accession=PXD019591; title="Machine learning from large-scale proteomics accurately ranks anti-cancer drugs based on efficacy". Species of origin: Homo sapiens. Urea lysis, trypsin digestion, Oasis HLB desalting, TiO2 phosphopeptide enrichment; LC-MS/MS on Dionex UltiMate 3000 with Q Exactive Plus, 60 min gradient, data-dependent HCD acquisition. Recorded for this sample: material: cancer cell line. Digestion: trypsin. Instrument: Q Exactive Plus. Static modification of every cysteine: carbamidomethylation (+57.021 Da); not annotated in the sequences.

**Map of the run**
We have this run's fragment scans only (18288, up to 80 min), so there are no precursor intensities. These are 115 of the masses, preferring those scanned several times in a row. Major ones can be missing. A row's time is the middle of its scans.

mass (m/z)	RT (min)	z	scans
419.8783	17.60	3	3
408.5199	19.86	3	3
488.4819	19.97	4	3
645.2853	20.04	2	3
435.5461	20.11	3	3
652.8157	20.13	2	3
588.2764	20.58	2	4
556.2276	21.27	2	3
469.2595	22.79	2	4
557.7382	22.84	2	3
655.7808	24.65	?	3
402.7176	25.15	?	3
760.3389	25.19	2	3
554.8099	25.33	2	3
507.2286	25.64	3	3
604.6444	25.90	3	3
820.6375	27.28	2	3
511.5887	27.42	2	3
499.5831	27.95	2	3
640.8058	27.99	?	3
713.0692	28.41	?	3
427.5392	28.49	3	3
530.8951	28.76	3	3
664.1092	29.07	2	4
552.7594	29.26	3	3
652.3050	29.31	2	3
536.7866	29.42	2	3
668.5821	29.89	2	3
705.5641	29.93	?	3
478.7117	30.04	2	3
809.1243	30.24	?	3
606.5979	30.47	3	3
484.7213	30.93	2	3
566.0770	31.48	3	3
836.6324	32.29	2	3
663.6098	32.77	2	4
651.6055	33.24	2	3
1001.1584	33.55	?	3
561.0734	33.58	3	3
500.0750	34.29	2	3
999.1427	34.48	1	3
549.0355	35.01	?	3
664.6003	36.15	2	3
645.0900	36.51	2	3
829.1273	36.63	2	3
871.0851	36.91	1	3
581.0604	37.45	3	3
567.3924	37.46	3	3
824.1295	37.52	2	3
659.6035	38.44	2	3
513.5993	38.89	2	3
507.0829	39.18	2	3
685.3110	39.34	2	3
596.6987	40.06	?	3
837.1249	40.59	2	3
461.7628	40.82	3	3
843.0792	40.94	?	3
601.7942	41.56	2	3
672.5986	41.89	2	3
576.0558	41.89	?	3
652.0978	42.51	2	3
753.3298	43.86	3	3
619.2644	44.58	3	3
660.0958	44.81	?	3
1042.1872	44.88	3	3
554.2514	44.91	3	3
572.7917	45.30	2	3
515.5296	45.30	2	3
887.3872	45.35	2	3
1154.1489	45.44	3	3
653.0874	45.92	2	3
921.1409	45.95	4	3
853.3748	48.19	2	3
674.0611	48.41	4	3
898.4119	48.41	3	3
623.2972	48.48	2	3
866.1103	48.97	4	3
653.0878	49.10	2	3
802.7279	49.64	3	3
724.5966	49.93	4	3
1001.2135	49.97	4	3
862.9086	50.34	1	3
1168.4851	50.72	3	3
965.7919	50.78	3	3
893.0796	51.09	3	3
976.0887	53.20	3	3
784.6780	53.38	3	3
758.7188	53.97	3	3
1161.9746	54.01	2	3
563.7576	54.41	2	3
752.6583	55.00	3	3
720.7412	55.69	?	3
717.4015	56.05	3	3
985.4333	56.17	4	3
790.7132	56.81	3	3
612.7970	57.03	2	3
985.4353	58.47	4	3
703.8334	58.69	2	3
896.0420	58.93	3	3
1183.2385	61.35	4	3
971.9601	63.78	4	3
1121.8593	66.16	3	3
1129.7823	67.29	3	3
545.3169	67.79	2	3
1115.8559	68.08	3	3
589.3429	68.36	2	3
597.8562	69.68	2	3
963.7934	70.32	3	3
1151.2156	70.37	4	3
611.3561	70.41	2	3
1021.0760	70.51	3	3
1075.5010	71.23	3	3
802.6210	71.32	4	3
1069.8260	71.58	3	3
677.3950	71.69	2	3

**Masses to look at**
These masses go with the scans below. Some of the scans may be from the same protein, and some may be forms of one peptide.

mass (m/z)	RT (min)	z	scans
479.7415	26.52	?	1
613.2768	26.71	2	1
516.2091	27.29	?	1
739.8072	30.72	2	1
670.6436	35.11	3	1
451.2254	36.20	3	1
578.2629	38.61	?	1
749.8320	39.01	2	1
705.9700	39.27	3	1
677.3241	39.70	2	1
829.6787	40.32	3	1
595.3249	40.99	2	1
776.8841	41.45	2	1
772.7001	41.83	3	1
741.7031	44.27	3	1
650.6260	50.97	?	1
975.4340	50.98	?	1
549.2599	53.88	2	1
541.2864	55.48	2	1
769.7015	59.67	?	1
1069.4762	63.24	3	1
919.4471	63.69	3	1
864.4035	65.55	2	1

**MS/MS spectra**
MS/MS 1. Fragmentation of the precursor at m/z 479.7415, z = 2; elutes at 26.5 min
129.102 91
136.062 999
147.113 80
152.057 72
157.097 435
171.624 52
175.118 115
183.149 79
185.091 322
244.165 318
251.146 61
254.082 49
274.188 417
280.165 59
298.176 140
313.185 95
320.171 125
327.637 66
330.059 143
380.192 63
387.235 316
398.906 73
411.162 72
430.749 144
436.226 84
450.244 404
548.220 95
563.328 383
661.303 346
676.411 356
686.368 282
Sequence: SPIIHS[Phospho]PK (0.99)
Peak identities: y1 +K = 147.113, y2 +P = 244.165, y3 +S[Phospho] = 411.162, y4 +H = 548.220, y5 +I = 661.303, y7^2 +PI = 436.226, b2 +SP = 185.091, b3 +I = 298.176, y1-18 = 129.102, y3-98 = 313.185, y4-98 = 450.244, y5-98 = 563.328, y6-98 = 676.411, y7-98^2 = 387.235, b3-18 = 280.165, a2 = 157.097, prec-98^2 = 430.749

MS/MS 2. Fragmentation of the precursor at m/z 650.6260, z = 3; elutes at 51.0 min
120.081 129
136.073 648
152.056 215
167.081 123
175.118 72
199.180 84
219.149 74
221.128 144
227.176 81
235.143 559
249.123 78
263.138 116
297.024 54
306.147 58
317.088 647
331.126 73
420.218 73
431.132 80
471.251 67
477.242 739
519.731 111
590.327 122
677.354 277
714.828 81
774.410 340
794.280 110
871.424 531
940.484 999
Sequence: VYTFTDNAPS[Phospho]PSIGSASR (0.90)
Peak identities: y1 +R = 175.118, y4 +SAS = 420.218, y5 +G = 477.242, y6 +I = 590.327, y7 +S = 677.354, y8 +P = 774.410, y10^2 +PS[Phospho] = 519.731, b2 +VY = 263.138, y10-98 = 940.484, a2 = 235.143, int(TF-28) = 221.128, int(TF) = 249.123, int(TDN) = 331.126, immonium F = 120.081, immonium Y = 136.073

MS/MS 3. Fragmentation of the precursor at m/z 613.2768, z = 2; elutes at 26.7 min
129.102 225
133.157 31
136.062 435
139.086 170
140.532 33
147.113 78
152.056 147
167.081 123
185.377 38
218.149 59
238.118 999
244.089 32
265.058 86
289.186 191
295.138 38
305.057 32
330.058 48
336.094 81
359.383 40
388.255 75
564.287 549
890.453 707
Sequence: S[Phospho]PAGGESATVAAK (0.99)
Peak identities: y1 +K = 147.113, y2 +A = 218.149, y3 +A = 289.186, y4 +V = 388.255, y10 = 890.453, b2 +S[Phospho]P = 265.058, b3 +A = 336.094, y1-18 = 129.102, b2-98 = 167.081, b3-98 = 238.118, b4-98 = 295.138, prec-98^2 = 564.287

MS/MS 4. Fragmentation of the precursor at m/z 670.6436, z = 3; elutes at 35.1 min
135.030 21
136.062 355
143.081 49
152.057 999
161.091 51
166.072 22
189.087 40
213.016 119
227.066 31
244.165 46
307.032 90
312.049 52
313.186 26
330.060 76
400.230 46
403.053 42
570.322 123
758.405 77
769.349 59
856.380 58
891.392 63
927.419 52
Sequence: STPSHGSVSSLNSTGSLS[Phospho]PK (0.75); alternatively STPSHGSVSSLNSTGS[Phospho]LSPK (0.10)
Peak identities for the leading candidate: y2 +PK = 244.165, y7 = 769.349, y8 +S = 856.380, b2 +ST = 189.087, b10 = 927.419, y3-98 = 313.186, y6-98 = 570.322, y8-98 = 758.405, a2 = 161.091

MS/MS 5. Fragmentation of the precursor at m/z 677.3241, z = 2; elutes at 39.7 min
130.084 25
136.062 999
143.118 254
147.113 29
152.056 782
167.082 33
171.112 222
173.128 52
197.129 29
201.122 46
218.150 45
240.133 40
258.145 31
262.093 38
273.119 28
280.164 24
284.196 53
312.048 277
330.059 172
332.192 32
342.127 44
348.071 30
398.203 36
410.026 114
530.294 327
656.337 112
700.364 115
Sequence: GLLSGQTS[Phospho]PTNAK (0.75); alternatively GLLSGQT[Phospho]SPTNAK (0.15); alternatively GLLS[Phospho]GQTSPTNAK (0.05)
Peak identities for the leading candidate: y1 +K = 147.113, y2 +A = 218.150, y3 +N = 332.192, y5 +PT = 530.294, b2 +GL = 171.112, b3 +L = 284.196, y1-17 = 130.084, y2-17 = 201.122, y7-98 = 700.364, a2 = 143.118, int(LSG-18) = 240.133, int(LSG) = 258.145, int(SGQ) = 273.119

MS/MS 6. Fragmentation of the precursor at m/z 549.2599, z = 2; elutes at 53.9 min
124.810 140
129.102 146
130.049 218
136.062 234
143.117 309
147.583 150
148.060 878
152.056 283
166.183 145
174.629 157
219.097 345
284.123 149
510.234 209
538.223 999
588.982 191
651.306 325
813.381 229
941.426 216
Sequence: KLES[Phospho]LDALE (0.45)
Peak identities: y1 +E = 148.060, b4 = 538.223, b5 +L = 651.306, y1-18 = 130.049, a4 = 510.234

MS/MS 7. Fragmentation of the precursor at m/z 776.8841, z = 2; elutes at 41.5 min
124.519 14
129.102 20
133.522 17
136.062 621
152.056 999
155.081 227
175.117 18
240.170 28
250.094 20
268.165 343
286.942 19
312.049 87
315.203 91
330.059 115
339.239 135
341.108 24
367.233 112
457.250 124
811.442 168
Sequence: PGLVTVTSSQST[Phospho]PAK (0.30); alternatively PGLVTVTSSQS[Phospho]TPAK (0.15); alternatively PGLVTVTSS[Phospho]QSTPAK (0.15); alternatively PGLVTVTS[Phospho]SQSTPAK (0.10)
Peak identities for the leading candidate: y3 +PAK = 315.203, b2 +PG = 155.081, b3 +L = 268.165, b4 +V = 367.233, y1-18 = 129.102, a3 = 240.170, a4 = 339.239

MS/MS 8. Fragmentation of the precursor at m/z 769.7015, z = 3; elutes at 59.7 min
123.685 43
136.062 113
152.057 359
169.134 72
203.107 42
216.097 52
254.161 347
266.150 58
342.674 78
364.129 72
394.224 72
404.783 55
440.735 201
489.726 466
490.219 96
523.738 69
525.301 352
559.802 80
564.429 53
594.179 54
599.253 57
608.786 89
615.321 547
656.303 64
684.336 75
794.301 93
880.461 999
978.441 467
Sequence: RPAS[Phospho]PSALGELGLPVS[Phospho]PGSAQR (0.75); alternatively RPASPS[Phospho]ALGELGLPVS[Phospho]PGSAQR (0.15)
Peak identities for the leading candidate: y6 = 615.321, y9 +PVS[Phospho] = 978.441, y9^2 = 489.726, b2 +RP = 254.161, b10^2 = 523.738, b12^2 +LG = 608.786, y7-98 = 684.336, y7-98^2 = 342.674, y9-98 = 880.461, y9-98^2 = 440.735, b4-98 = 394.224, b12-98^2 = 559.802, int(GSA) = 216.097, int(PVS[Phospho]) = 364.129

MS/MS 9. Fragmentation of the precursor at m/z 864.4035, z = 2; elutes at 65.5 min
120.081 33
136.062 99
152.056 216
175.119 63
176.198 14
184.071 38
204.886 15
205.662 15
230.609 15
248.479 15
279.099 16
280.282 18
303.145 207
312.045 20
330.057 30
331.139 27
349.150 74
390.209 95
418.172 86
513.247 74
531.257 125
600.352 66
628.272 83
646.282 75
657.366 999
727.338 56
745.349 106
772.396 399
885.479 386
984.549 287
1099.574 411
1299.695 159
Sequence: GS[Phospho]GFSLDVIDGPISQR (0.50); alternatively GSGFS[Phospho]LDVIDGPISQR (0.45)
Peak identities for the leading candidate: y1 +R = 175.119, y3 +SQ = 390.209, y5 +PI = 600.352, y6 +G = 657.366, y7 +D = 772.396, y8 +I = 885.479, y9 +V = 984.549, y10 +D = 1099.574, y12 +SL = 1299.695, b3-98 = 184.071, b4-98 = 331.139, b5-98 = 418.172, b6-98 = 531.257, b7-98 = 646.282, b8-98 = 745.349, immonium F = 120.081

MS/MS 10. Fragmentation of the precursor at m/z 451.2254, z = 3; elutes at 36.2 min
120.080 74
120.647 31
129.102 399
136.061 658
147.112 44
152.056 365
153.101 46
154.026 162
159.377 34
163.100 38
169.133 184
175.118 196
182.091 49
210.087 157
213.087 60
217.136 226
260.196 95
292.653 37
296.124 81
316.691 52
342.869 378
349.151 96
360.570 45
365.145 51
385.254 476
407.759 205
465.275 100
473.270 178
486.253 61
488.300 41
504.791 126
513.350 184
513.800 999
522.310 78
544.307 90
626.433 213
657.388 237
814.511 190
Sequence: GST[Phospho]PDSTLKPLR (0.65); alternatively GS[Phospho]TPDSTLKPLR (0.30)
Peak identities for the leading candidate: y1 +R = 175.118, y3 +PL = 385.254, y4 +K = 513.350, y5 +L = 626.433, y7 +ST = 814.511, y7^2 = 407.759, y8^2 +D = 465.275, y9^2 +P = 513.800, y9^3 = 342.869, y9-18^2 = 504.791

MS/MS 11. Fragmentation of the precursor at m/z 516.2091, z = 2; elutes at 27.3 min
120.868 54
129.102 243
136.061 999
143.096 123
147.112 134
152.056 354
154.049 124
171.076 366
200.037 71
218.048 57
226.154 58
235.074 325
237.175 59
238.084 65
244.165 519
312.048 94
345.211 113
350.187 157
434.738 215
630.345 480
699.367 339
Sequence: SM[Oxidation]S[Phospho]PTSTPK (0.99)
Peak identities: y1 +K = 147.112, y2 +P = 244.165, y3 +T = 345.211, y6 +PTS = 630.345, b2 +SM[Oxidation] = 235.074, y1-18 = 129.102, y2-18 = 226.154, y7-98 = 699.367, y7-98^2 = 350.187, b2-64 = 171.076

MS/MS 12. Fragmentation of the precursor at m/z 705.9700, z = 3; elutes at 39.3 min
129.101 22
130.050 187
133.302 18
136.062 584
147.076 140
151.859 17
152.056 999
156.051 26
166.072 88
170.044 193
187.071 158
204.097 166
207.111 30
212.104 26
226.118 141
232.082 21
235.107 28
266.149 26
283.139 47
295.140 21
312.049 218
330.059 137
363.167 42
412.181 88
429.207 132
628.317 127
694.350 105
Sequence: YAQTS[Phospho]PQGM[Oxidation]PQHPPAPQGQ (0.80); alternatively YAQT[Phospho]SPQGM[Oxidation]PQHPPAPQGQ (0.10)
Peak identities for the leading candidate: y1 +Q = 147.076, y2 +G = 204.097, y4 +PQ = 429.207, y7 +PPA = 694.350, b2 +YA = 235.107, b3 +Q = 363.167, y1-17 = 130.050, y2-17 = 187.071, y4-17 = 412.181, a2 = 207.111, int(PPA) = 266.149, int(PQG) = 283.139, int(PQHPPA) = 628.317

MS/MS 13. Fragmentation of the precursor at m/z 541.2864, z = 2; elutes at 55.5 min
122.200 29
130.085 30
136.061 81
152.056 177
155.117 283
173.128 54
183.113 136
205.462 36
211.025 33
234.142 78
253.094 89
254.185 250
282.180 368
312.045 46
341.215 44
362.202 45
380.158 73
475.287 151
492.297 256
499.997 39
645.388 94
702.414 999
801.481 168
Sequence: S[Phospho]LVGGLLQSK (0.99)
Peak identities: y2 +SK = 234.142, y3 +Q = 362.202, y4 +L = 475.287, y6 +GL = 645.388, y7 +G = 702.414, y8 +V = 801.481, b3 +S[Phospho]LV = 380.158, y1-17 = 130.085, b2-98 = 183.113, b3-98 = 282.180, a2 = 253.094, prec-98^2 = 492.297, int(GGLL) = 341.215

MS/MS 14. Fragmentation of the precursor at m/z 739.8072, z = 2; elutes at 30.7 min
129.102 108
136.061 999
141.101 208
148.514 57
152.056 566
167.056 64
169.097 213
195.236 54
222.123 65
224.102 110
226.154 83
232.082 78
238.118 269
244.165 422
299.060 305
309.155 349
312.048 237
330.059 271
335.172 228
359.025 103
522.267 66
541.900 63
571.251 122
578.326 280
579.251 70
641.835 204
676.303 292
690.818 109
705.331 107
Sequence: APAS[Phospho]PGAGNPPGT[Phospho]PK (0.90)
Peak identities: y2 +PK = 244.165, y5 +PGT[Phospho] = 579.251, y6 +P = 676.303, b2 +AP = 169.097, y1-18 = 129.102, y2-18 = 226.154, y6-98 = 578.326, y12-98^2 = 571.251, b3-18 = 222.123, b4-98 = 309.155, b9-98 = 705.331, a2 = 141.101, prec-98^2 = 690.818

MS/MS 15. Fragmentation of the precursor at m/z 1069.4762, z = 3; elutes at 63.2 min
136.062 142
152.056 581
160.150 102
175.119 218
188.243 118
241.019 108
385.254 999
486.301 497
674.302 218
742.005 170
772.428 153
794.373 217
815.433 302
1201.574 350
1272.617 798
Sequence: YACS[Phospho]PLPSYLEGSGCVIAEEQNSQTPLR (0.75)
Peak identities: y1 +R = 175.119, y3 +PL = 385.254, y4 +T = 486.301, y7 +NSQ = 815.433, y10 +EEQ = 1201.574, y11 +A = 1272.617

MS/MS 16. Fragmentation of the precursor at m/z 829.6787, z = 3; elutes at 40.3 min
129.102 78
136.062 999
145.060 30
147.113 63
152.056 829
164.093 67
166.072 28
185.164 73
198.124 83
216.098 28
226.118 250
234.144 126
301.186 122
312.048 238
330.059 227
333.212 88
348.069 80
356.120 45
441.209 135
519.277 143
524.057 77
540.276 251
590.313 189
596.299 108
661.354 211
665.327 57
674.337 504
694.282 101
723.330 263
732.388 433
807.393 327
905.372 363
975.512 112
Sequence: S[Phospho]N[Deamidated]GGGASPFHCGGTGSGSVAAAGEVSK (0.90)
Peak identities: y1 +K = 147.113, y2 +S = 234.144, y3 +V = 333.212, y5 +GE = 519.277, y6 +A = 590.313, y7 +A = 661.354, y8 +A = 732.388, y11 +GSV = 975.512, y1-18 = 129.102, b5-98 = 356.120, int(GAS) = 216.098

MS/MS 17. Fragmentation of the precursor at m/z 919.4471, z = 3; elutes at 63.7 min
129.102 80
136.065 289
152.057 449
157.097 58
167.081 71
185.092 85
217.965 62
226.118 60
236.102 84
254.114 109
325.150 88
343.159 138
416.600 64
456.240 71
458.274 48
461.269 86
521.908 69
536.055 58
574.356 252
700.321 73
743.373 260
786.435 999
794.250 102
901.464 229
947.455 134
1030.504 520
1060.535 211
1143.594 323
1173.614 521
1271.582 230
Sequence: KYDLES[Phospho]ASAILPSSAIEDPDLGSLGK (0.50); alternatively KYDLESAS[Phospho]AILPSSAIEDPDLGSLGK (0.40)
Peak identities for the leading candidate: y5 = 461.269, y6 +L = 574.356, y8 +PD = 786.435, y9 +D = 901.464, y10 +E = 1030.504, y11 +I = 1143.594, y15^2 = 743.373, b11 = 1271.582, y1-18 = 129.102, b9-98 = 947.455, b10-98 = 1060.535, b11-98 = 1173.614, int(PS-28) = 157.097, int(PS-18) = 167.081, int(PS) = 185.092, int(PSSA) = 343.159

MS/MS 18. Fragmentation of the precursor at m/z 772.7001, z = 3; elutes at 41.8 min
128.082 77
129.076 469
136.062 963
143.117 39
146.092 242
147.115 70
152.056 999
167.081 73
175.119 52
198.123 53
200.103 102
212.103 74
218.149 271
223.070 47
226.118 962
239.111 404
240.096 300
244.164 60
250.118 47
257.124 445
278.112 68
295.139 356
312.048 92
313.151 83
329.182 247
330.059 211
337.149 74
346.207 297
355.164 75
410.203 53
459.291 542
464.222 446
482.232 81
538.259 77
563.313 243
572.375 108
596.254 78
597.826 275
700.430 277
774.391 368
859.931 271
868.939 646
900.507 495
Sequence: QQPQPSQTES[Phospho]PQEAQIIQAK (0.95)
Peak identities: y1 +K = 147.115, y2 +A = 218.149, y3 +Q = 346.207, y4 +I = 459.291, y5 +I = 572.375, y6 +Q = 700.430, y8 +EA = 900.507, y10^2 +PQ = 563.313, b2 +QQ = 257.124, b4 +PQ = 482.232, y3-17 = 329.182, y11-98^2 = 597.826, y16-98^2 = 868.939, b2-18 = 239.111, b2-17 = 240.096, b3-17 = 337.149, b4-18 = 464.222, int(QP-28) = 198.123, int(AQ) = 200.103, int(QP) = 226.118, int(QPS-18) = 295.139, int(QPS) = 313.151, int(PQPS) = 410.203, int(PQPSQ) = 538.259

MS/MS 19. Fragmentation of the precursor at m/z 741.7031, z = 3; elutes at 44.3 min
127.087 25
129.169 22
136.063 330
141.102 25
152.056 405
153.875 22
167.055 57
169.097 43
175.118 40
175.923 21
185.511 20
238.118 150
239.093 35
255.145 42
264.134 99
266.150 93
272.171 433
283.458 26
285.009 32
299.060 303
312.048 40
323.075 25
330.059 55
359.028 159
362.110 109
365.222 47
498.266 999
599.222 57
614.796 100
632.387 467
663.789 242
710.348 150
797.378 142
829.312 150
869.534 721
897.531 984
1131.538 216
Sequence: RPPPLAPPAPPS[Phospho]PASPDPEPR (0.85)
Peak identities: y1 +R = 175.118, y2 +P = 272.171, y4 +PE = 498.266, y6 +PD = 710.348, y7 +S = 797.378, y12^2 = 663.789, b6 = 632.387, b7^2 +P = 365.222, b9 +PA = 897.531, y2-17 = 255.145, y11-98 = 1131.538, y12-98^2 = 614.796, a9 = 869.534, int(AP-28) = 141.102, int(AP) = 169.097, int(APP) = 266.150, int(PPS[Phospho]) = 362.110

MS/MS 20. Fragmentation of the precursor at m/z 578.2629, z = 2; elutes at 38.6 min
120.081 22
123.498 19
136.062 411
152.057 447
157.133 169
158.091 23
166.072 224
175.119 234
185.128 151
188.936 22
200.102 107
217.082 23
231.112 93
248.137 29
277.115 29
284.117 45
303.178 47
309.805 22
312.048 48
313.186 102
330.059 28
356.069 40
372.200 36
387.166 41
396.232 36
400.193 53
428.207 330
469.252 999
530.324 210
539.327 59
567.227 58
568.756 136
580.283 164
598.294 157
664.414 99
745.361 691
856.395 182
Sequence: LAQFEPS[Phospho]QR (0.99)
Peak identities: y1 +R = 175.119, y2 +Q = 303.178, y4 +PS[Phospho] = 567.227, y4^2 = 284.117, b2 +LA = 185.128, b3 +Q = 313.186, y1-17 = 158.091, y3-98 = 372.200, y4-98 = 469.252, y5-98 = 598.294, y6-98 = 745.361, a2 = 157.133, int(AQ) = 200.102, int(FE) = 277.115, immonium F = 120.081

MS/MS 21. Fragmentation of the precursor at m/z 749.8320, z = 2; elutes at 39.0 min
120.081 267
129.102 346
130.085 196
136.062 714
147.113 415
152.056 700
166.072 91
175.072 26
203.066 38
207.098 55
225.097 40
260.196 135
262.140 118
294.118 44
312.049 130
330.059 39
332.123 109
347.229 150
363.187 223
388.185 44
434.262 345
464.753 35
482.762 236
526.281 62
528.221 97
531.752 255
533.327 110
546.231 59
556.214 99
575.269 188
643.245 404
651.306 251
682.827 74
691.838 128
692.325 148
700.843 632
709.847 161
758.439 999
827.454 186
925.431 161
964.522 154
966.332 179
Sequence: DSFSHS[Phospho]PGAVSSLK (0.99)
Peak identities: y1 +K = 147.113, y2 +L = 260.196, y3 +S = 347.229, y4 +S = 434.262, y5 +V = 533.327, y8 +PGA = 758.439, y9 +S[Phospho] = 925.431, y10^2 +H = 531.752, y11^2 +S = 575.269, y13^2 +SF = 692.325, b2 +DS = 203.066, b9 = 966.332, y1-18 = 129.102, y1-17 = 130.085, y9-98 = 827.454, y10-98 = 964.522, y10-98^2 = 482.762, y11-98^2 = 526.281, b3-18 = 332.123, b5-18 = 556.214, b6-98 = 643.245, a2 = 175.072, prec-98^2 = 700.843, int(SH) = 225.097, immonium F = 120.081

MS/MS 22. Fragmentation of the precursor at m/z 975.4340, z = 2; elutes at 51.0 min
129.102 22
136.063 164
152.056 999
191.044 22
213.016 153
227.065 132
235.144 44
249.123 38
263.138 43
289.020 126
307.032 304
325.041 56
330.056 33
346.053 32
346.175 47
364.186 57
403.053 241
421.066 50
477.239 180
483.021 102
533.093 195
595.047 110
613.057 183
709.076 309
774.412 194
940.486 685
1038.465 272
Same neutral mass as scan 2, at another charge and at about the same time. Recurring here: that scan's b2, y5 and y8.
Sequence: VYTFTDNAPS[Phospho]PSIGSASR (0.90)
Peak identities: y5 = 477.239, y8 +PSI = 774.412, y10 +PS[Phospho] = 1038.465, b2 +VY = 263.138, b3 +T = 364.186, y10-98 = 940.486, b3-18 = 346.175, a2 = 235.144

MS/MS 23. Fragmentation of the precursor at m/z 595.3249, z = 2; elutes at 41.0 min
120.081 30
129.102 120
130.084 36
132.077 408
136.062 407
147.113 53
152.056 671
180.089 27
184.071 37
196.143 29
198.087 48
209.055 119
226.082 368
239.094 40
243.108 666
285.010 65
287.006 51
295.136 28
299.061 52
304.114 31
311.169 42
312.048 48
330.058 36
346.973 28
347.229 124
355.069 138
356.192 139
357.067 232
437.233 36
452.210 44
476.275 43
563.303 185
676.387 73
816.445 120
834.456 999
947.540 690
Sequence: no reliable match

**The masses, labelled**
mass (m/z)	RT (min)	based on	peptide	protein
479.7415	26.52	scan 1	SPIIHS[Phospho]PK	PCF11
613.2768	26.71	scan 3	S[Phospho]PAGGESATVAAK	NAA30
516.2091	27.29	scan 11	SM[Oxidation]S[Phospho]PTSTPK	PCF11
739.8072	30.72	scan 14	APAS[Phospho]PGAGNPPGT[Phospho]PK	ZNF608
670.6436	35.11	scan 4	STPSHGSVSSLNSTGSLS[Phospho]PK (site uncertain)	EPS15L1
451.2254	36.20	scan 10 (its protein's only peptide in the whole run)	GST[Phospho]PDSTLKPLR (site uncertain)	ZNF423 (rests on one peptide)
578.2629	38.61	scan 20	LAQFEPS[Phospho]QR	DHX9
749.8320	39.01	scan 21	DSFSHS[Phospho]PGAVSSLK	WDCP
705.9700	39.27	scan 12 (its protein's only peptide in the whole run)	YAQTS[Phospho]PQGM[Oxidation]PQHPPAPQGQ (site uncertain)	FUBP1 (rests on one peptide)
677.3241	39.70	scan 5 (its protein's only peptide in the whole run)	GLLSGQTS[Phospho]PTNAK (site uncertain)	BORCS5 (rests on one peptide)
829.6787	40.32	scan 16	S[Phospho]N[Deamidated]GGGASPFHCGGTGSGSVAAAGEVSK	ZNF608
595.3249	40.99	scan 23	not assigned	-
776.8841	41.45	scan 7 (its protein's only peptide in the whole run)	PGLVTVTSSQST[Phospho]PAK (only a guess)	DTL, if the peptide is right (rests on one peptide)
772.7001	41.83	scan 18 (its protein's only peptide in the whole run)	QQPQPSQTES[Phospho]PQEAQIIQAK	CCNE2 (rests on one peptide)
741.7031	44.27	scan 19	RPPPLAPPAPPS[Phospho]PASPDPEPR	UTF1
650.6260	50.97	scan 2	VYTFTDNAPS[Phospho]PSIGSASR	ZNF608
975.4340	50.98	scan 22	VYTFTDNAPS[Phospho]PSIGSASR	ZNF608
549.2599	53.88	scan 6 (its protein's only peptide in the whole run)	KLES[Phospho]LDALE (only a guess)	KIF22, if the peptide is right (rests on one peptide)
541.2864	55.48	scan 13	S[Phospho]LVGGLLQSK	NUP98
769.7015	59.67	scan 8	RPAS[Phospho]PSALGELGLPVS[Phospho]PGSAQR (site uncertain)	UTF1
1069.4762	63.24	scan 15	YACS[Phospho]PLPSYLEGSGCVIAEEQNSQTPLR (uncertain)	NUP98, if the peptide is right
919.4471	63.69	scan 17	KYDLES[Phospho]ASAILPSSAIEDPDLGSLGK (site uncertain)	RAB11FIP5
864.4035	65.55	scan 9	GS[Phospho]GFSLDVIDGPISQR (site uncertain)	SIPA1L1

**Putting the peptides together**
- Scans 1 and 11: 2 peptides of Pre-mRNA cleavage complex 2 protein Pcf11 (PCF11, O94913). These scans cover residues 489-496 and 509-517 of its 1555 residues.
- Scans 2, 14, 16 and 22: 3 peptides of Zinc finger protein 608 (ZNF608, Q9ULD9). These scans cover residues 242-268, 624-638 and 886-903 of its 1512 residues.
- Scans 8 and 19: 2 peptides of Undifferentiated embryonic cell transcription factor 1 (UTF1, Q5T230). These scans cover residues 7-27 and 39-60 of its 341 residues.